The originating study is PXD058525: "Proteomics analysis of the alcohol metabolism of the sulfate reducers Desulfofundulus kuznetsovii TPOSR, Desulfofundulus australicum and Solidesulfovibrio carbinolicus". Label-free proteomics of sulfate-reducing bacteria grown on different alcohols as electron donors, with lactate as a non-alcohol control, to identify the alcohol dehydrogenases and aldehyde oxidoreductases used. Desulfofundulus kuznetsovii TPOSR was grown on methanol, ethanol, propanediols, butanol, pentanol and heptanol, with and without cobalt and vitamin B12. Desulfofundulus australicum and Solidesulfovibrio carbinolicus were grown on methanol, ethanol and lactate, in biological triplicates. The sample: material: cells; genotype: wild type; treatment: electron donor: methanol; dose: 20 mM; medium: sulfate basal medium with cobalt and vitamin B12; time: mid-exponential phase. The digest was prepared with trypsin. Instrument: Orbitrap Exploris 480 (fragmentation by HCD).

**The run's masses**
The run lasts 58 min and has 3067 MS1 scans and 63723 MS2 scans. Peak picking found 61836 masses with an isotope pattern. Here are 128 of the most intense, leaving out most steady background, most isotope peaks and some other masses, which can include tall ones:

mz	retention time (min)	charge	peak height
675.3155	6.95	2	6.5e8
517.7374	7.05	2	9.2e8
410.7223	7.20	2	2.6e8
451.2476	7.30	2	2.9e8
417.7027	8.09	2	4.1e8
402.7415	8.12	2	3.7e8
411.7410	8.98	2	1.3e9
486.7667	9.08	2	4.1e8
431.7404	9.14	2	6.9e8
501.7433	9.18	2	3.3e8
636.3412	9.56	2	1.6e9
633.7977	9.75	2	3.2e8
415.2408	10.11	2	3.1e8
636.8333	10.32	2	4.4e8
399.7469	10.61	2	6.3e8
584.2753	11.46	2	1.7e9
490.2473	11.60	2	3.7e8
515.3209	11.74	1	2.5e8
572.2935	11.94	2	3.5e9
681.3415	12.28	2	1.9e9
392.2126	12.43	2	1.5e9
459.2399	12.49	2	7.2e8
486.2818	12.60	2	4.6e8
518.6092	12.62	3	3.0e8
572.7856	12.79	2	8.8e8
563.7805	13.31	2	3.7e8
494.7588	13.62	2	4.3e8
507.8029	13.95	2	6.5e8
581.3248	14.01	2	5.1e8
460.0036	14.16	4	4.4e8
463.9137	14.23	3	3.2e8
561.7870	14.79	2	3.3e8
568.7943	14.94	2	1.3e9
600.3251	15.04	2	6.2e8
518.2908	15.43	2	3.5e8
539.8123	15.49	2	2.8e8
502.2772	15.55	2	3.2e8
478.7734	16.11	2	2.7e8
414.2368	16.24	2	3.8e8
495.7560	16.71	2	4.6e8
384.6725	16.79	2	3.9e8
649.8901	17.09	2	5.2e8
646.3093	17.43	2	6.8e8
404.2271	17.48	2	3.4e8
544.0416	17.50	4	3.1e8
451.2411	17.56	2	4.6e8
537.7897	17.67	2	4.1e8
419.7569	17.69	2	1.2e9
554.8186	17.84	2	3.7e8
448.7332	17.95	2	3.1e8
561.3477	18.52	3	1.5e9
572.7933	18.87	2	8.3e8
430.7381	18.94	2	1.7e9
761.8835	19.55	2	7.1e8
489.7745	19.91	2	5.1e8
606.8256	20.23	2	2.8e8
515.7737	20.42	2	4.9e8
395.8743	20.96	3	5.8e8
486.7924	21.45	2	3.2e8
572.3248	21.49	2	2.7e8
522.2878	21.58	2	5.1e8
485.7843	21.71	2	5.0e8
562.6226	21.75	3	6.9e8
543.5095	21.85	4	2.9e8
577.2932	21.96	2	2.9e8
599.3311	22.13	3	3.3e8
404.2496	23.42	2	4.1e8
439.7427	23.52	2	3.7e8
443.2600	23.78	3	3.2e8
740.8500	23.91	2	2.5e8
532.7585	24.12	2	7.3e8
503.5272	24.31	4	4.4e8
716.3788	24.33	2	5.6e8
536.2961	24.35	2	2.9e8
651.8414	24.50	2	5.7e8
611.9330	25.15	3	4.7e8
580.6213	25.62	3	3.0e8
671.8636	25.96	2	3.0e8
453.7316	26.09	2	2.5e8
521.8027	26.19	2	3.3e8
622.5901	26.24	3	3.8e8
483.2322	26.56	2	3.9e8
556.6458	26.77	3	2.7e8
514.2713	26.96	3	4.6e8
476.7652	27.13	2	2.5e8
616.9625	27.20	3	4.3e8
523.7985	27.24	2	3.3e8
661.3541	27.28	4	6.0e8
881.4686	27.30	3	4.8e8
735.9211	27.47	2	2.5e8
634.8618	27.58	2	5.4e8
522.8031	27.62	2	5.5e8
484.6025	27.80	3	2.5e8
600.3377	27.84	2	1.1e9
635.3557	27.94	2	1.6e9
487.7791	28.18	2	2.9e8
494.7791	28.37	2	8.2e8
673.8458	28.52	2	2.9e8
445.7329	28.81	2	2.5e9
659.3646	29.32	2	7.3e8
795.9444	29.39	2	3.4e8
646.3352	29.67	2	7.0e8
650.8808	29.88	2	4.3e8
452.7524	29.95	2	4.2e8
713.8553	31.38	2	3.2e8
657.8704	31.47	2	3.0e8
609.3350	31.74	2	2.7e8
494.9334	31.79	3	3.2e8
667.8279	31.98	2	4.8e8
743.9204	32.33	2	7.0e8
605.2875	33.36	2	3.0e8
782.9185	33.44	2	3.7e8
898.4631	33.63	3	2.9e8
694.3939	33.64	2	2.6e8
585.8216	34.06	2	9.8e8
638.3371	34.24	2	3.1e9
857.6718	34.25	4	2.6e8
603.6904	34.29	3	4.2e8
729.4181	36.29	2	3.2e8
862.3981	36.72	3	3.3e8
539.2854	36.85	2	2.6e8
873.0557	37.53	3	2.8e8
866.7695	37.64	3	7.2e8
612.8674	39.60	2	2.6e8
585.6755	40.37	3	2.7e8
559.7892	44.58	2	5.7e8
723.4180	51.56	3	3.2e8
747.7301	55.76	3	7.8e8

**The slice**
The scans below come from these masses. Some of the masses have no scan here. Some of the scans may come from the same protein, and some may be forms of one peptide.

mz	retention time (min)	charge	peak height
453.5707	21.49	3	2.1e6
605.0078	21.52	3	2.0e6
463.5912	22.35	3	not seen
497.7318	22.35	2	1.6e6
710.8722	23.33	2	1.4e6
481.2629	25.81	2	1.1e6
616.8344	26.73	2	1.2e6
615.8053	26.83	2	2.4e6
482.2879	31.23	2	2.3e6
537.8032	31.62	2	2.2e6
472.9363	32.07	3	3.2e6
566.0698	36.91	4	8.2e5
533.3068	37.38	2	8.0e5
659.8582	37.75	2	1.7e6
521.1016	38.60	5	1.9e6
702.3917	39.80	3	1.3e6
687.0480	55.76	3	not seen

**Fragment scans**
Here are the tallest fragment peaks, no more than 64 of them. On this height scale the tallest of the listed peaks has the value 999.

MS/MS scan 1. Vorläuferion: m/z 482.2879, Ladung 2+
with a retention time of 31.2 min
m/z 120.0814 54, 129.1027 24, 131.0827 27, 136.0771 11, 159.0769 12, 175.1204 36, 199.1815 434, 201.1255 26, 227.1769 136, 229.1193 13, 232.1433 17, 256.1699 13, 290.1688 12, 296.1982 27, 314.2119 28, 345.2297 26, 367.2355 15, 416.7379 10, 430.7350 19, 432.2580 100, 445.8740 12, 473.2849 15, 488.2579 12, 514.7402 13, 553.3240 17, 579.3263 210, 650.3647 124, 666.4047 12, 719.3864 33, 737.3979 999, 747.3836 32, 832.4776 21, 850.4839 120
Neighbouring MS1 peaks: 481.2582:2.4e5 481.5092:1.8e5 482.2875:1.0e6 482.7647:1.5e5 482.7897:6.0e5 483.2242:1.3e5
What each peak is: 120.0814 (imm. F), 131.0827 (int. SA-CO), 159.0769 (int. SA), 175.1204 (y1+), 199.1815 (a2+), 201.1255 (int. LS), 227.1769 (b2+), 232.1433 (y2+), 290.1688 (y5++), 296.1982 (b3-H2O+), 314.2119 (b3+), 345.2297 (y3+), 367.2355 (b4-H2O+), 416.7379 (y8-H2O++), 432.2580 (y4+), 473.2849 (prec-H2O++), 579.3263 (y5+), 650.3647 (y6+), 719.3864 (y7-H2O+), 737.3979 (y7+), 832.4776 (y8-H2O+), 850.4839 (y8+)
Proposed sequence: LLSAFSLGR [secure, 99%]
Protein: Signaling protein (C3Y92_18915, A0A4P6HPH6, Solidesulfovibrio carbinolicus)

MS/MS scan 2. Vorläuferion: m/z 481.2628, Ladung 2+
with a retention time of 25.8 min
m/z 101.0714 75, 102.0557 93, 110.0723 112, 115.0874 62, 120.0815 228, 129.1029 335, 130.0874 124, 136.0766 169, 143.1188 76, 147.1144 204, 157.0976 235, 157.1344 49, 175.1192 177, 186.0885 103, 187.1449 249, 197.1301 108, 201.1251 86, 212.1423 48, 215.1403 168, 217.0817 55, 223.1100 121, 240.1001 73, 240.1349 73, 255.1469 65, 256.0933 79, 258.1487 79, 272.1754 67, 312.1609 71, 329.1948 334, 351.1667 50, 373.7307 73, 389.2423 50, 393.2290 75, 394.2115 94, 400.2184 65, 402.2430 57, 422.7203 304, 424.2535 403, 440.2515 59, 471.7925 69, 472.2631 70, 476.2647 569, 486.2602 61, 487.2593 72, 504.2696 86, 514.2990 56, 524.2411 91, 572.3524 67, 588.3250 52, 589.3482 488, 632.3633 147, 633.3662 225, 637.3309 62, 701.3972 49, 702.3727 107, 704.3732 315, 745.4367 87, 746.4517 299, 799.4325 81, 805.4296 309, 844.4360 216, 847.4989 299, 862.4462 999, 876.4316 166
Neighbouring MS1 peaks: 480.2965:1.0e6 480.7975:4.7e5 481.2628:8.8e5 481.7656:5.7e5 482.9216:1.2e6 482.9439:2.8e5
What each peak is: 120.0815 (imm. F), 129.1029 (a2+), 157.0976 (b2+), 175.1192 (y1+), 217.0817 (int. TD), 240.1349 (b3-H2O+), 255.1469 (y2-NH3+), 258.1487 (b3+), 272.1754 (y2+), 312.1609 (y3-NH3+), 329.1948 (y3+), 394.2115 (y7-H2O++), 422.7203 (y8-H2O++), 472.2631 (prec-H2O++), 476.2647 (y4+), 486.2602 (b5+), 589.3482 (y5+), 704.3732 (y6+), 805.4296 (y7+), 844.4360 (y8-H2O+), 862.4462 (y8+)
Proposed sequence: VGTDLFGPR [secure, 99%]
Protein: Pyridoxal phosphate homeostasis protein (C3Y92_19875, A0A4P6HRQ2, Solidesulfovibrio carbinolicus)

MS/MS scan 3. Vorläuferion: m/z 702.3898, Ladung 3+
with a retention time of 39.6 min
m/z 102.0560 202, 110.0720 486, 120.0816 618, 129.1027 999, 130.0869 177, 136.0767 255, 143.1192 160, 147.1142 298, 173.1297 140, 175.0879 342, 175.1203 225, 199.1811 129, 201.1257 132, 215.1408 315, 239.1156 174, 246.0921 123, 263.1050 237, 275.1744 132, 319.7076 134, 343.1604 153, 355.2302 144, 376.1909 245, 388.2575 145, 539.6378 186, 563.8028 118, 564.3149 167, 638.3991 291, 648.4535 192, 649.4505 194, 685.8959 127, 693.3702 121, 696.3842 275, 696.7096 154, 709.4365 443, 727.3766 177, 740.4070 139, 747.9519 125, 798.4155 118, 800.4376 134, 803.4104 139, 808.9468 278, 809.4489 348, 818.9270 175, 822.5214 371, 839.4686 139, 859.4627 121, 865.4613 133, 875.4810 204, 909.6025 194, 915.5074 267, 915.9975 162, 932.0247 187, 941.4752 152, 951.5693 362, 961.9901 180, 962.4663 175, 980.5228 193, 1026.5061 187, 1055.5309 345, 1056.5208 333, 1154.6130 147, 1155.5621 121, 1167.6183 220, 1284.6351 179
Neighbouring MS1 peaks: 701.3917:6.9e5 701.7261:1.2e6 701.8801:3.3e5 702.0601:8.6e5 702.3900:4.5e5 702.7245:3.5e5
What each peak is: 102.0560 (imm. E), 110.0720 (imm. H), 120.0816 (imm. F), 129.1027 (y1-H2O+), 130.0869 (y1-NH3+), 147.1142 (y1+), 173.1297 (int. TV-CO), 201.1257 (int. TV), 239.1156 (int. HT), 263.1050 (b2+), 275.1744 (y2+), 319.7076 (y5++), 355.2302 (y6++), 376.1909 (b3+), 388.2575 (y3+), 638.3991 (y5+), 696.3842 (prec-H2O+++), 696.7096 (prec-NH3+++), 709.4365 (y6+), 727.3766 (b6+), 740.4070 (y13++), 800.4376 (y14-NH3++), 808.9468 (y14++), 809.4489 (y14++ isotope), 822.5214 (y7+), 859.4627 (b15++), 915.9975 (b16++), 941.4752 (b8+), 951.5693 (y8+), 1055.5309 (b9+), 1154.6130 (b10+)
Proposed sequence: FDLIHTVDNVELAHILQK [secure, 99%]
Protein: Pyridoxal phosphate homeostasis protein (C3Y92_19875, A0A4P6HRQ2, Solidesulfovibrio carbinolicus)

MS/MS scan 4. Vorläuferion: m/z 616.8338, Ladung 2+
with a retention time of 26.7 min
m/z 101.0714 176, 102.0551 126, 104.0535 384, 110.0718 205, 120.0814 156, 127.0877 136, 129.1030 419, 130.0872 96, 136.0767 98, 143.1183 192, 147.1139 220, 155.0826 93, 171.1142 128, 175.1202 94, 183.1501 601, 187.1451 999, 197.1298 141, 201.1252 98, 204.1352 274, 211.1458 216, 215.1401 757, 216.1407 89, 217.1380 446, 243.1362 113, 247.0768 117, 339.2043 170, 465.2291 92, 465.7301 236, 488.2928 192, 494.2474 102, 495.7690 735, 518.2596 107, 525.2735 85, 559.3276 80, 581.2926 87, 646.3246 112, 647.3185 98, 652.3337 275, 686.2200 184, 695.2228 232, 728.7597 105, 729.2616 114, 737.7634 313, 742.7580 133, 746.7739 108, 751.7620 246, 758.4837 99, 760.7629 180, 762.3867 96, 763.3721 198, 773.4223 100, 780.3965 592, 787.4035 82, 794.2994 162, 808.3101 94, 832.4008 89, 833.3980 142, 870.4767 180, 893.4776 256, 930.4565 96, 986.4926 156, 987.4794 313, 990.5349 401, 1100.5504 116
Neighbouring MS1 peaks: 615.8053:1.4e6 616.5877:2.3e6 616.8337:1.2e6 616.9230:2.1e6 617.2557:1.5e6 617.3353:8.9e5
What each peak is: 101.0714 (imm. Q), 102.0551 (a1+), 129.1030 (y1-H2O+), 130.0872 (y1-NH3+), 136.0767 (imm. Y), 147.1139 (y1+), 204.1352 (y2+), 215.1401 (a2+), 243.1362 (b2+), 339.2043 (int. PIQ), 495.7690 (y9++), 525.2735 (int. PIQAD), 581.2926 (y5+), 652.3337 (y6+), 762.3867 (y7-H2O+), 763.3721 (y7-NH3+), 780.3965 (y7+), 893.4776 (y8+), 930.4565 (b8+), 990.5349 (y9+)
Proposed sequence: ELPIQADYVGK [secure, 99%]
Protein: Bifunctional protein PyrR (pyrR, A0A4P6HQ41, Solidesulfovibrio carbinolicus)

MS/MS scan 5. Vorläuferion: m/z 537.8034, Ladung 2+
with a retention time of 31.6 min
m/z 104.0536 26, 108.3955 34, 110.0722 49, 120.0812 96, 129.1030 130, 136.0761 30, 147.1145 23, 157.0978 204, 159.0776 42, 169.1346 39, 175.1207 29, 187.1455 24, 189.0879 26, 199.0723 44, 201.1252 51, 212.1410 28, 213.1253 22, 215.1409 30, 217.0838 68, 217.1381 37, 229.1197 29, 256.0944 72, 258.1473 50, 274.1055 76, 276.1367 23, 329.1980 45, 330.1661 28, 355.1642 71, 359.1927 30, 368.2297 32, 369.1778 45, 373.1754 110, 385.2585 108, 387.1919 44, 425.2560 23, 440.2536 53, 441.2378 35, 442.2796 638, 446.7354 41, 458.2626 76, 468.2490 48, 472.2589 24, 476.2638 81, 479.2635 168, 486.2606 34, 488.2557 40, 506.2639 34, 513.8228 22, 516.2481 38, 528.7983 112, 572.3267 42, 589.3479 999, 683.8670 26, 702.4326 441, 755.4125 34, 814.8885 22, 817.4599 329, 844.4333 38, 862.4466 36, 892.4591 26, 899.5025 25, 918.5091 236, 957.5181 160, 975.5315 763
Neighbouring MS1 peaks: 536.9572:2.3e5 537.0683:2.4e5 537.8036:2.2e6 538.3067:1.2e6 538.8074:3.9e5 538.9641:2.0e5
Relative to scan 2, this peptide measures about 113.08 Da heavier. The peaks in common include scan 2's b2+, b3+ and b5+. Moved by the same mass: that scan's y2+ to 385.2585 (y3+ here), y3+ to 442.2796 (y4+ here), y4+ to 589.3479 (y5+ here), y5+ to 702.4326 (y6+ here), y6+ to 817.4599 (y7+ here).
What each peak is: 120.0812 (imm. F), 129.1030 (a2+), 157.0978 (b2+), 159.0776 (int. GT), 189.0879 (int. TD-CO), 199.0723 (int. TD-H2O), 201.1252 (int. DL-CO), 217.0838 (int. TD), 229.1197 (int. DL), 256.0944 (int. GTD-H2O), 258.1473 (b3+), 274.1055 (int. GTD), 330.1661 (int. TDL), 355.1642 (b4-H2O+), 368.2297 (y3-NH3+), 373.1754 (b4+), 385.2585 (y3+), 387.1919 (int. GTDL), 425.2560 (y4-NH3+), 442.2796 (y4+), 458.2626 (a5+), 468.2490 (b5-H2O+), 472.2589 (b9++), 479.2635 (y9-H2O++), 486.2606 (b5+), 528.7983 (prec-H2O++), 572.3267 (y5-NH3+), 589.3479 (y5+), 702.4326 (y6+), 817.4599 (y7+), 918.5091 (y8+), 957.5181 (y9-H2O+), 975.5315 (y9+)
Proposed sequence: VGTDLFGPRI [secure, 99%]
Protein: Pyridoxal phosphate homeostasis protein (C3Y92_19875, A0A4P6HRQ2, Solidesulfovibrio carbinolicus)

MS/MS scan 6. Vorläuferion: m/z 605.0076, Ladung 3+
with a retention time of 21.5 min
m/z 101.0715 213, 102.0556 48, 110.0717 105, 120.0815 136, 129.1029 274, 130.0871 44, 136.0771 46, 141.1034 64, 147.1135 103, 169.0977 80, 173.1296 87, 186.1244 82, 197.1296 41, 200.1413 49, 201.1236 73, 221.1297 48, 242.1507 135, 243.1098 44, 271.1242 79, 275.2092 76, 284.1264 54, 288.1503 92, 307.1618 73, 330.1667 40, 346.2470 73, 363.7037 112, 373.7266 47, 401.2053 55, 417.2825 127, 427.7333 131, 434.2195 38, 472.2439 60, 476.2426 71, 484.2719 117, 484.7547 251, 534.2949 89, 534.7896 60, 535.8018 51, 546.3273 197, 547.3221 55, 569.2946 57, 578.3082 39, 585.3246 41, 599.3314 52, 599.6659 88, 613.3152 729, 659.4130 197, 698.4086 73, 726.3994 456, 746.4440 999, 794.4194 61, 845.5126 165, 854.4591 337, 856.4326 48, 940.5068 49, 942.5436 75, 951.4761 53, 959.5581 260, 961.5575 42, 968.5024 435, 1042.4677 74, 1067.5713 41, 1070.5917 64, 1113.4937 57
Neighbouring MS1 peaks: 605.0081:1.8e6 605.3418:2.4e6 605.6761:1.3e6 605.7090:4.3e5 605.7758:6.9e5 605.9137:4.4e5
What each peak is: 101.0715 (imm. Q), 102.0556 (imm. E), 129.1029 (y1-H2O+), 130.0871 (y1-NH3+), 147.1135 (y1+), 173.1296 (int. SL-CO), 197.1296 (int. PV), 200.1413 (int. AK), 201.1236 (int. SL), 242.1507 (int. LQ), 243.1098 (int. QN), 271.1242 (b2-NH3+), 275.2092 (y2+), 288.1503 (b2+), 307.1618 (b5++), 330.1667 (int. SLE), 346.2470 (y3+), 363.7037 (b6++), 373.7266 (y7++), 401.2053 (int. SLEA), 417.2825 (y4+), 427.7333 (b7++), 476.2426 (b8-NH3++), 484.2719 (b4+), 484.7547 (b8++), 534.2949 (b9++), 535.8018 (y10-NH3++), 546.3273 (y5+), 569.2946 (b10-NH3++), 585.3246 (a5+), 599.3314 (prec-NH3+++), 599.6659 (prec-NH3+++ isotope), 613.3152 (b5+), 659.4130 (y6+), 698.4086 (a6+), 726.3994 (b6+), 746.4440 (y7+), 845.5126 (y8+), 854.4591 (b7+), 940.5068 (a8+), 951.4761 (b8-NH3+), 959.5581 (y9+), 968.5024 (b8+), 1067.5713 (b9+), 1070.5917 (y10-NH3+)
Proposed sequence: MRPVELQNVSLEAAKK [secure, 99%]
Protein: Signaling protein (C3Y92_18915, A0A4P6HPH6, Solidesulfovibrio carbinolicus)

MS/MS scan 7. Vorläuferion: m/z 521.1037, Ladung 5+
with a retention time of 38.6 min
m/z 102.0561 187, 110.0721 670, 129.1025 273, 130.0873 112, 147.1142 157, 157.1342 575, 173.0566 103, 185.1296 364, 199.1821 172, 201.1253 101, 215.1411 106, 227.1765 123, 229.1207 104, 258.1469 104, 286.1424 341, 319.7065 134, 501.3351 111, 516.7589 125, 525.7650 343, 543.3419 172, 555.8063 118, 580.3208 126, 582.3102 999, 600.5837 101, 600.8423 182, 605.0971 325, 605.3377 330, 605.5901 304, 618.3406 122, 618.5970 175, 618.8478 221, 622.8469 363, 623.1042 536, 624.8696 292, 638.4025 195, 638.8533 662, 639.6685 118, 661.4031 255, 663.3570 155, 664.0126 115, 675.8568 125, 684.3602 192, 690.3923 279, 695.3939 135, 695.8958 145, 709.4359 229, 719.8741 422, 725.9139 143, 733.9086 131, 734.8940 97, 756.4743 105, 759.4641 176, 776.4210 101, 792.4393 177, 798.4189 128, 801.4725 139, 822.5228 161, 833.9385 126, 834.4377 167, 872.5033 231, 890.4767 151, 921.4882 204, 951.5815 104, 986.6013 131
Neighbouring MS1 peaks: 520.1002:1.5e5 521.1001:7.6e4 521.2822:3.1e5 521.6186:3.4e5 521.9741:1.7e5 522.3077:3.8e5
Compared with scan 3, the neutral mass is about 496.33 Da heavier. The peaks in common include that scan's y1+, y5+, y5++, y6+ and y7+.
What each peak is: 102.0561 (imm. E), 110.0721 (imm. H), 129.1025 (y1-H2O+), 130.0873 (y1-NH3+), 147.1142 (y1+), 157.1342 (a2+), 185.1296 (b2+), 258.1469 (y2-NH3+), 319.7065 (y5++), 638.4025 (y5+), 709.4359 (y6+), 776.4210 (b14++), 822.5228 (y7+), 872.5033 (b8+), 890.4767 (b16++)
Proposed sequence: LAVGRFDLIHTVDNVELAHILQK [probable, 90%]
Protein: Pyridoxal phosphate homeostasis protein (C3Y92_19875, A0A4P6HRQ2, Solidesulfovibrio carbinolicus)
Probably co-isolated: GDLLLEEMSSALRK, charge 3, m/z 521.28; its peaks: 173.0566 (b2+), 286.1424 (b3+), 661.4031 (y6+), 792.4393 (y7+), 921.4882 (y8+)

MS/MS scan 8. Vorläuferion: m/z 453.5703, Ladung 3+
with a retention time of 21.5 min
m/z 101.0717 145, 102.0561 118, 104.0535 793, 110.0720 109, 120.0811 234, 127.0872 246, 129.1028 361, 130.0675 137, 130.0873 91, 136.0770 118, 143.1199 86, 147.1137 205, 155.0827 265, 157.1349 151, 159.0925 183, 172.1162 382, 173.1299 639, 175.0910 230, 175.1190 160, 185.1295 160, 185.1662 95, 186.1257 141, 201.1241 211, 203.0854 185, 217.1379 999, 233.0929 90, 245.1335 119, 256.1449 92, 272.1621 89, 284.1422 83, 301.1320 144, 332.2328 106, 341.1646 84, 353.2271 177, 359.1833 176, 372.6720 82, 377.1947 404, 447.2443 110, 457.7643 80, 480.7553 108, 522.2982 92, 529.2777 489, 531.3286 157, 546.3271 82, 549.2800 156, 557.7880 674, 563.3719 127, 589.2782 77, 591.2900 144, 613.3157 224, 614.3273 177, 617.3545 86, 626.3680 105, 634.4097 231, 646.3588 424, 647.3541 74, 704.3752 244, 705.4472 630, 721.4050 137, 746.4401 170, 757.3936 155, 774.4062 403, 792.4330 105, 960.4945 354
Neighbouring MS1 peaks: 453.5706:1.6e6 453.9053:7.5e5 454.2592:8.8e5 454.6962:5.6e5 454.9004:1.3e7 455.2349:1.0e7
What each peak is: 101.0717 (imm. Q), 104.0535 (imm. M), 127.0872 (int. GP-CO), 129.1028 (y1-H2O+), 130.0873 (y1-NH3+), 147.1137 (y1+), 155.0827 (int. GP), 159.0925 (imm. W), 186.1257 (int. GK), 217.1379 (a2+), 245.1335 (b2+), 284.1422 (b3-H2O+), 332.2328 (y3+), 341.1646 (int. GPW), 480.7553 (y8++), 529.2777 (y9++), 531.3286 (y5+), 549.2800 (y10-NH3++), 557.7880 (y10++), 614.3273 (y11++), 646.3588 (y6+), 757.3936 (y7-NH3+), 774.4062 (y7+), 960.4945 (y8+)
Proposed sequence: MLGPWQDAQGKK [secure, 99%]
Protein: Riboflavin synthase (C3Y92_18085, A0A4P6HP47, Solidesulfovibrio carbinolicus)

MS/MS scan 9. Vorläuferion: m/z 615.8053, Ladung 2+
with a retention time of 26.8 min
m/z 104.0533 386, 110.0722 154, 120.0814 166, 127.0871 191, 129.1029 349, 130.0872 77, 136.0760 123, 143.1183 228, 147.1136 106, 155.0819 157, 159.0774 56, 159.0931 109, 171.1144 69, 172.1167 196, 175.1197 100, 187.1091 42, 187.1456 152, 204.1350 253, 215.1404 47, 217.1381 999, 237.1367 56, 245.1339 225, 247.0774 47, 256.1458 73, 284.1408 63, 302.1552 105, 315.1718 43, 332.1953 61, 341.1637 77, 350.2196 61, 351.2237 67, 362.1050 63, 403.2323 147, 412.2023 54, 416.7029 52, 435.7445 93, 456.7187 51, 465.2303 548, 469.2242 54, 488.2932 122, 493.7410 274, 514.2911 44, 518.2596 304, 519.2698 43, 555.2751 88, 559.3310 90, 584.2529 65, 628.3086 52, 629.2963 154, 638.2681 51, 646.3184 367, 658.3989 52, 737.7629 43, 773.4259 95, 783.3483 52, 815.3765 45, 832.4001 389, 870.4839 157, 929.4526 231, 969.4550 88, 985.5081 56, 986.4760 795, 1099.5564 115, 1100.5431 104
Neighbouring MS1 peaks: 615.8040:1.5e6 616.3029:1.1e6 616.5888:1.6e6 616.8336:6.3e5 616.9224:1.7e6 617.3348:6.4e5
Compared with scan 8, the neutral mass is about 128.09 Da lighter. The peaks in common include scan 8's b2+ and y1+. Moved by the same mass: that scan's y3+ to 204.1350 (y2+ here), y5+ to 403.2323 (y4+ here), y6+ to 518.2596 (y5+ here), y7+ to 646.3184 (y6+ here), y8+ to 832.4001 (y7+ here).
What each peak is: 104.0533 (imm. M), 127.0871 (int. GP-CO), 129.1029 (y1-H2O+), 130.0872 (y1-NH3+), 143.1183 (int. LG-CO), 147.1136 (y1+), 155.0819 (int. GP), 159.0931 (imm. W), 171.1144 (int. LG), 187.1091 (y2-NH3+), 204.1350 (y2+), 217.1381 (a2+), 245.1339 (b2+), 284.1408 (b3-H2O+), 302.1552 (b3+), 315.1718 (y3-NH3+), 332.1953 (y3+), 341.1637 (int. GPW), 403.2323 (y4+), 412.2023 (int. PWQ), 416.7029 (y7++), 456.7187 (y8-NH3++), 465.2303 (y8++), 469.2242 (int. GPWQ), 493.7410 (y9++), 518.2596 (y5+), 628.3086 (y6-H2O+), 629.2963 (y6-NH3+), 646.3184 (y6+), 815.3765 (y7-NH3+), 832.4001 (y7+), 929.4526 (y8+), 969.4550 (y9-NH3+), 986.4760 (y9+), 1099.5564 (y10+)
Proposed sequence: MLGPWQDAQGK [secure, 99%]
Protein: Riboflavin synthase (C3Y92_18085, A0A4P6HP47, Solidesulfovibrio carbinolicus)

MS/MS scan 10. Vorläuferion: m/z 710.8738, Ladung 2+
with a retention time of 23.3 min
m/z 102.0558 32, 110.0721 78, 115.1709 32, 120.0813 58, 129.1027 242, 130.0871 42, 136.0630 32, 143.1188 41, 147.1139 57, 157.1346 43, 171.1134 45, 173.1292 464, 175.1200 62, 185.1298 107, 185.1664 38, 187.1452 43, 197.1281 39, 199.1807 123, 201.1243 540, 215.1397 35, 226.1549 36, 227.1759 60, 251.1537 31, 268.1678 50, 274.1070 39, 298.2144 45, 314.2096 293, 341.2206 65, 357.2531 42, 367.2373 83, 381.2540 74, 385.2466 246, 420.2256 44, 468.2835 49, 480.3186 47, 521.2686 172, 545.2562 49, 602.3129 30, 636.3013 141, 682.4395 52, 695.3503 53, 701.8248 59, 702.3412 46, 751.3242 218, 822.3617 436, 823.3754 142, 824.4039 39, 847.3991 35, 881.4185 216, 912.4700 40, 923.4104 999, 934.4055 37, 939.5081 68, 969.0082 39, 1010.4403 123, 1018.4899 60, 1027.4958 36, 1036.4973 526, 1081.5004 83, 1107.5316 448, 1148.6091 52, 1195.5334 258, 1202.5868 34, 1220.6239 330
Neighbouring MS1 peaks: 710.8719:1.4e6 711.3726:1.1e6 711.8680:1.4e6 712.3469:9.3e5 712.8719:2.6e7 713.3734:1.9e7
What each peak is: 157.1346 (int. LA-CO), 173.1292 (a2+), 175.1200 (y1+), 185.1298 (int. LA), 187.1452 (int. LT-CO), 197.1281 (int. LT-H2O), 201.1243 (b2+), 215.1397 (int. LT), 298.2144 (int. LAL), 314.2096 (b3+), 357.2531 (a4+), 367.2373 (b4-H2O+), 385.2466 (b4+), 420.2256 (y4+), 480.3186 (b5-H2O+), 521.2686 (y5+), 636.3013 (y6+), 751.3242 (y7+), 822.3617 (y8+), 923.4104 (y9+), 1018.4899 (y10-H2O+), 1036.4973 (y10+), 1107.5316 (y11+), 1220.6239 (y12+)
Proposed sequence: TVLALTADDTASSR [secure, 99%]
Protein: Signaling protein (C3Y92_18915, A0A4P6HPH6, Solidesulfovibrio carbinolicus)

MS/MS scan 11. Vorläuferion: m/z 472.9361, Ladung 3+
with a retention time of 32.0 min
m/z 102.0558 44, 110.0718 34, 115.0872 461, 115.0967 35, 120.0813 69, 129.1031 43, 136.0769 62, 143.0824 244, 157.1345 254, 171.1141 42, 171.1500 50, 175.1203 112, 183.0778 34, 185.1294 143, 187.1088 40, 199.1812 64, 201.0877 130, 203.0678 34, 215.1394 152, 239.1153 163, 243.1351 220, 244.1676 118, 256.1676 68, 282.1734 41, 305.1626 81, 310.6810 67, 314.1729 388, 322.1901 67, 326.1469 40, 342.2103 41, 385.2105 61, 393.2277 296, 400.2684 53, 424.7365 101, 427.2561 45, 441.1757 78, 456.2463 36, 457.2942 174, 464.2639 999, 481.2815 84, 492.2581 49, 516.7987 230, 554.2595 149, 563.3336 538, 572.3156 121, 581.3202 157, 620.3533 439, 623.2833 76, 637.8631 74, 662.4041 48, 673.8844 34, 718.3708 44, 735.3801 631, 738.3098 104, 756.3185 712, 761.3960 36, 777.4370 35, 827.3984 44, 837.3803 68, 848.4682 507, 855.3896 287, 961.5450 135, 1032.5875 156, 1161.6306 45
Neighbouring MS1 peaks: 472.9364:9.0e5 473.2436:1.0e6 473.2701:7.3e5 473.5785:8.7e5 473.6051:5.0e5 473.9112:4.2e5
What each peak is: 102.0558 (imm. E), 115.0872 (a2+), 129.1031 (y1-H2O+), 136.0769 (imm. Y), 143.0824 (b2+), 157.1345 (int. AL-CO), 183.0778 (int. EA-H2O), 185.1294 (int. AL), 201.0877 (int. EA), 215.1394 (int. LE-CO), 243.1351 (int. LE), 244.1676 (y2+), 256.1676 (b3+), 310.6810 (y5++), 314.1729 (int. ALE), 385.2105 (b4+), 400.2684 (y3+), 424.7365 (y7++), 427.2561 (int. LEAL), 456.2463 (b5+), 457.2942 (y4+), 481.2815 (y8++), 516.7987 (y9++), 572.3156 (y10-H2O++), 581.3202 (y10++), 620.3533 (y5+), 637.8631 (y11++), 735.3801 (y6+), 848.4682 (y7+), 961.5450 (y8+), 1032.5875 (y9+), 1161.6306 (y10+)
Proposed sequence: AALEALLDYGRPK [secure, 99%]
Protein: Bifunctional protein PyrR (pyrR, A0A4P6HQ41, Solidesulfovibrio carbinolicus)
Probably co-isolated: THSDLSDVVAAFR, charge 3, m/z 473.24; its peaks: 175.1203 (y1+), 239.1153 (b2+), 322.1901 (y2+), 326.1469 (b3+), 393.2277 (y3+), 441.1757 (b4+), 464.2639 (y4+), 554.2595 (b5+), 563.3336 (y5+), 662.4041 (y6+), 756.3185 (b7+), 855.3896 (b8+)

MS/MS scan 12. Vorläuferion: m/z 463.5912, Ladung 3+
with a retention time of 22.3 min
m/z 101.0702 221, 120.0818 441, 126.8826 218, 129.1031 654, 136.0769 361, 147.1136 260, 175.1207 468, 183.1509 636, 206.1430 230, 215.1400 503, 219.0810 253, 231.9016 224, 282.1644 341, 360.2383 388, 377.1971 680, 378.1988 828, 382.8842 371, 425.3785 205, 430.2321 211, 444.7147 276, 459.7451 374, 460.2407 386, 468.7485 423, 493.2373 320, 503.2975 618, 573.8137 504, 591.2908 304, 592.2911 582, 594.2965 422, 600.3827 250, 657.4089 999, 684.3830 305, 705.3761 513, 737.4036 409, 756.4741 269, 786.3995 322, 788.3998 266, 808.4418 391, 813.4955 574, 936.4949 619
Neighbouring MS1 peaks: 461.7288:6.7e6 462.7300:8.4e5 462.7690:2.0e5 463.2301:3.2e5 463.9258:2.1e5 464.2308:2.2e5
Against scan 4, the neutral mass is about 156.10 Da heavier. Shifted by that mass, divided by the ion's charge: that scan's y2+ to 360.2383 (y3+ here), y5+ to 737.4036 (y6+ here), y6+ to 808.4418 (y7+ here), y7+ to 936.4949 (y8+ here), y9++ to 573.8137 (y10++ here).
What each peak is: 101.0702 (imm. Q), 136.0769 (imm. Y), 175.1207 (y1+), 215.1400 (a2+), 360.2383 (y3+), 382.8842 (y10+++), 459.7451 (y8-H2O++), 460.2407 (y8-NH3++), 468.7485 (y8++), 573.8137 (y10++), 737.4036 (y6+), 808.4418 (y7+), 936.4949 (y8+)
Proposed sequence: ELPIQADYVGKR [secure, 99%]
Protein: Bifunctional protein PyrR (pyrR, A0A4P6HQ41, Solidesulfovibrio carbinolicus)

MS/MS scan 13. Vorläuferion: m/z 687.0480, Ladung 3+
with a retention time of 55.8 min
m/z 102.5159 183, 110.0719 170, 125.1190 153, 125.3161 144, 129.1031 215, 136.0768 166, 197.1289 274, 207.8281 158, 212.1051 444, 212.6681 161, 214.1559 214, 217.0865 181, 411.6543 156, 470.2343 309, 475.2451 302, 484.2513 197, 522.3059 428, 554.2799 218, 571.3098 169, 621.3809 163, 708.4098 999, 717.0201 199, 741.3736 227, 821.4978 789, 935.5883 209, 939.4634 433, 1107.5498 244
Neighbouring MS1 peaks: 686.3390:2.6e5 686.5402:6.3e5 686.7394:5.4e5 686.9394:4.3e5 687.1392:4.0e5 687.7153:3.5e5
What each peak is: 110.0719 (imm. H), 136.0768 (imm. Y), 475.2451 (b9-H2O++), 484.2513 (b9++), 522.3059 (y4+), 554.2799 (b11-H2O++), 621.3809 (y5+), 708.4098 (y6+), 821.4978 (y7+), 1107.5498 (b11-H2O+)
Proposed sequence: QEHSLLSTAASLLSVYLAR [probable, 90%]
Protein: Signaling protein (C3Y92_18915, A0A4P6HPH6, Solidesulfovibrio carbinolicus)

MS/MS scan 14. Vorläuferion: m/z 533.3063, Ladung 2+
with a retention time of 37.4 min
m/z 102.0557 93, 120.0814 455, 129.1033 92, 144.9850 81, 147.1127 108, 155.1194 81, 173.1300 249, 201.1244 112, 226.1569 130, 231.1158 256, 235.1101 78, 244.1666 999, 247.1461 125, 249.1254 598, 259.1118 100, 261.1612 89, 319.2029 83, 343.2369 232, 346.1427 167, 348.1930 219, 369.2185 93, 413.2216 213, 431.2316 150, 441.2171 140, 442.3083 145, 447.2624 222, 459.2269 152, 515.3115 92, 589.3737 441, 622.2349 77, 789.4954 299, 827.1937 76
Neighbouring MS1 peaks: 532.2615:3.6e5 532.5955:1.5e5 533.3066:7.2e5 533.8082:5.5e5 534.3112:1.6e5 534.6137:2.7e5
What each peak is: 102.0557 (a1+), 120.0814 (imm. F), 129.1033 (y1-H2O+), 147.1127 (y1+), 173.1300 (int. SI-CO), 201.1244 (int. SI), 226.1569 (y2-H2O+), 235.1101 (int. FS), 244.1666 (y2+), 247.1461 (int. FV), 249.1254 (a2+), 259.1118 (b2-H2O+), 261.1612 (int. IF), 343.2369 (y3+), 346.1427 (b3-H2O+), 348.1930 (int. FSI), 442.3083 (y4+), 447.2624 (int. SIFV), 459.2269 (b4-H2O+), 589.3737 (y5+), 789.4954 (y7+)
Proposed sequence: EFSIFVVPK [secure, 99%]
Protein: Riboflavin synthase (C3Y92_18085, A0A4P6HP47, Solidesulfovibrio carbinolicus)

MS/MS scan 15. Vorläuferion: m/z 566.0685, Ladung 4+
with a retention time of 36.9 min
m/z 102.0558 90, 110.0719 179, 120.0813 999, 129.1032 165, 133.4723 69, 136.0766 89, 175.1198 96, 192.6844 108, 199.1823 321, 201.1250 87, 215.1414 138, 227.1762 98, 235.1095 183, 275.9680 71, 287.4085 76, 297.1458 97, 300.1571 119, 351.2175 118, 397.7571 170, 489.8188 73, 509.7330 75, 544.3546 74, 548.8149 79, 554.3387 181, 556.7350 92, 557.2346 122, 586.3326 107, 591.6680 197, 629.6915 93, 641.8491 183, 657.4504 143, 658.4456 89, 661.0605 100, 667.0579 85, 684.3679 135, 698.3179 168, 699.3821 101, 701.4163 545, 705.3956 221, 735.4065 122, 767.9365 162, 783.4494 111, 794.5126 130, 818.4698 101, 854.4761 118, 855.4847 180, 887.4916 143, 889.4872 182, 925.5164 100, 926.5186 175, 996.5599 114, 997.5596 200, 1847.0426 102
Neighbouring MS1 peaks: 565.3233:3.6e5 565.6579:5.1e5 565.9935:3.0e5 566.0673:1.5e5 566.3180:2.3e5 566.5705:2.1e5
Relative to scan 3, the neutral mass is about 156.10 Da heavier. Moved by the same mass, divided by the ion's charge: scan 3's y3+ to 544.3546 (y4+ here), y5+ to 794.5126 (y6+ here), y5++ to 397.7571 (y6++ here), y13++ to 818.4698 (y14++ here).
What each peak is: 102.0558 (imm. E), 110.0719 (imm. H), 120.0813 (imm. F), 175.1198 (y1+), 235.1095 (a2+), 397.7571 (y6++), 489.8188 (y8++), 544.3546 (y4+), 554.3387 (y9++), 591.6680 (y15+++), 657.4504 (y5+), 667.0579 (y17+++), 705.3956 (y18+++), 767.9365 (y13++), 794.5126 (y6+), 818.4698 (y14++)
Proposed sequence: FDLIHTVDNVELAHILQKR [secure, 99%]
Protein: Pyridoxal phosphate homeostasis protein (C3Y92_19875, A0A4P6HRQ2, Solidesulfovibrio carbinolicus)
Probably co-isolated: ILSVGEVAAAVTVEAHK, charge 3, m/z 565.33; its peaks: 227.1762 (b2+), 684.3679 (y6+), 854.4761 (y8+), 925.5164 (y9+), 996.5599 (y10+)

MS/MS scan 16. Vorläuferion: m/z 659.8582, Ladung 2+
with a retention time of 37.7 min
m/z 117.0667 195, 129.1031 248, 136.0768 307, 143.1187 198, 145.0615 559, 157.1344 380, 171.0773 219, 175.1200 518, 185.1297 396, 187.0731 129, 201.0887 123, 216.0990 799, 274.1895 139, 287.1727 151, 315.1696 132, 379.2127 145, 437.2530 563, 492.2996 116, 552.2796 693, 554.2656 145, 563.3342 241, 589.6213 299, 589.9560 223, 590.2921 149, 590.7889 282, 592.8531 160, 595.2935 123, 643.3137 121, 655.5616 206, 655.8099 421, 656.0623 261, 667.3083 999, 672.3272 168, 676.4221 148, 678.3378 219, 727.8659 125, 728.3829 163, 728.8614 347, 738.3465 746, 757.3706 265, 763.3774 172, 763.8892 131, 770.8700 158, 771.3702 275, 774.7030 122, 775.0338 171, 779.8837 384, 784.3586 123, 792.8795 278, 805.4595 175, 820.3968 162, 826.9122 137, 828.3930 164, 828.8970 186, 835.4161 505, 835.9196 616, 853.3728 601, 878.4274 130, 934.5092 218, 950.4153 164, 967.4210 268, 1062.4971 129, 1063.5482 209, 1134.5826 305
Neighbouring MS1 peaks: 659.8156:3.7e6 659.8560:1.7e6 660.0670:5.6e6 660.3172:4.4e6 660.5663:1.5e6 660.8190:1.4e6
What each peak is: 157.1344 (a2+), 175.1200 (y1+), 185.1297 (b2+), 379.2127 (y3+), 492.2996 (y4+), 563.3342 (y5+), 676.4221 (y6+), 805.4595 (y7+), 934.5092 (y8+), 1063.5482 (y9+), 1134.5826 (y10+)
Proposed sequence: ALAEEELALFGR [secure, 99%]
Protein: Signaling protein (C3Y92_18915, A0A4P6HPH6, Solidesulfovibrio carbinolicus)

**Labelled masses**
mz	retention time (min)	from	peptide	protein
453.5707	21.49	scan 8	MLGPWQDAQGKK	Riboflavin synthase (A0A4P6HP47)
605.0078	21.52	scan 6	MRPVELQNVSLEAAKK	Signaling protein (A0A4P6HPH6)
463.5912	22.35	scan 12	ELPIQADYVGKR	pyrR
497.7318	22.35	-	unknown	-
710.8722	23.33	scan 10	TVLALTADDTASSR	Signaling protein (A0A4P6HPH6)
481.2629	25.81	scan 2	VGTDLFGPR	Pyridoxal phosphate homeostasis protein (A0A4P6HRQ2)
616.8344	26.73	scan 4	ELPIQADYVGK	pyrR
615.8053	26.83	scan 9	MLGPWQDAQGK	Riboflavin synthase (A0A4P6HP47)
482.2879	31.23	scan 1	LLSAFSLGR	Signaling protein (A0A4P6HPH6)
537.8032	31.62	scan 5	VGTDLFGPRI	Pyridoxal phosphate homeostasis protein (A0A4P6HRQ2)
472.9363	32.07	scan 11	AALEALLDYGRPK	pyrR
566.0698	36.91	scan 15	FDLIHTVDNVELAHILQKR	Pyridoxal phosphate homeostasis protein (A0A4P6HRQ2)
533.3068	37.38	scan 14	EFSIFVVPK	Riboflavin synthase (A0A4P6HP47)
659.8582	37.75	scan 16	ALAEEELALFGR	Signaling protein (A0A4P6HPH6)
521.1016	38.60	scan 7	LAVGRFDLIHTVDNVELAHILQK	Pyridoxal phosphate homeostasis protein (A0A4P6HRQ2)
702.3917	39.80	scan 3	FDLIHTVDNVELAHILQK	Pyridoxal phosphate homeostasis protein (A0A4P6HRQ2)
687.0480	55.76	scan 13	QEHSLLSTAASLLSVYLAR	Signaling protein (A0A4P6HPH6)

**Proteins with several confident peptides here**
- Scans 1, 6, 10, 13 and 16: 5 peptides of Signaling protein (C3Y92_18915, A0A4P6HPH6, Solidesulfovibrio carbinolicus). These scans cover residues 170-183, 200-215, 509-520, 537-545 and 655-673 of its 674 residues.
- Scans 2, 3, 5, 7 and 15: 5 peptides of Pyridoxal phosphate homeostasis protein (C3Y92_19875, A0A4P6HRQ2, Solidesulfovibrio carbinolicus). These scans cover residues 90-113 and 220-229 of its 229 residues.
- Scans 4, 11 and 12: 3 peptides of Bifunctional protein PyrR (pyrR, A0A4P6HQ41, Solidesulfovibrio carbinolicus). These scans cover residues 107-119 and 134-145 of its 171 residues.
- Scans 8, 9 and 14: 3 peptides of Riboflavin synthase (C3Y92_18085, A0A4P6HP47, Solidesulfovibrio carbinolicus). These scans cover residues 127-135 and 192-203 of its 217 residues.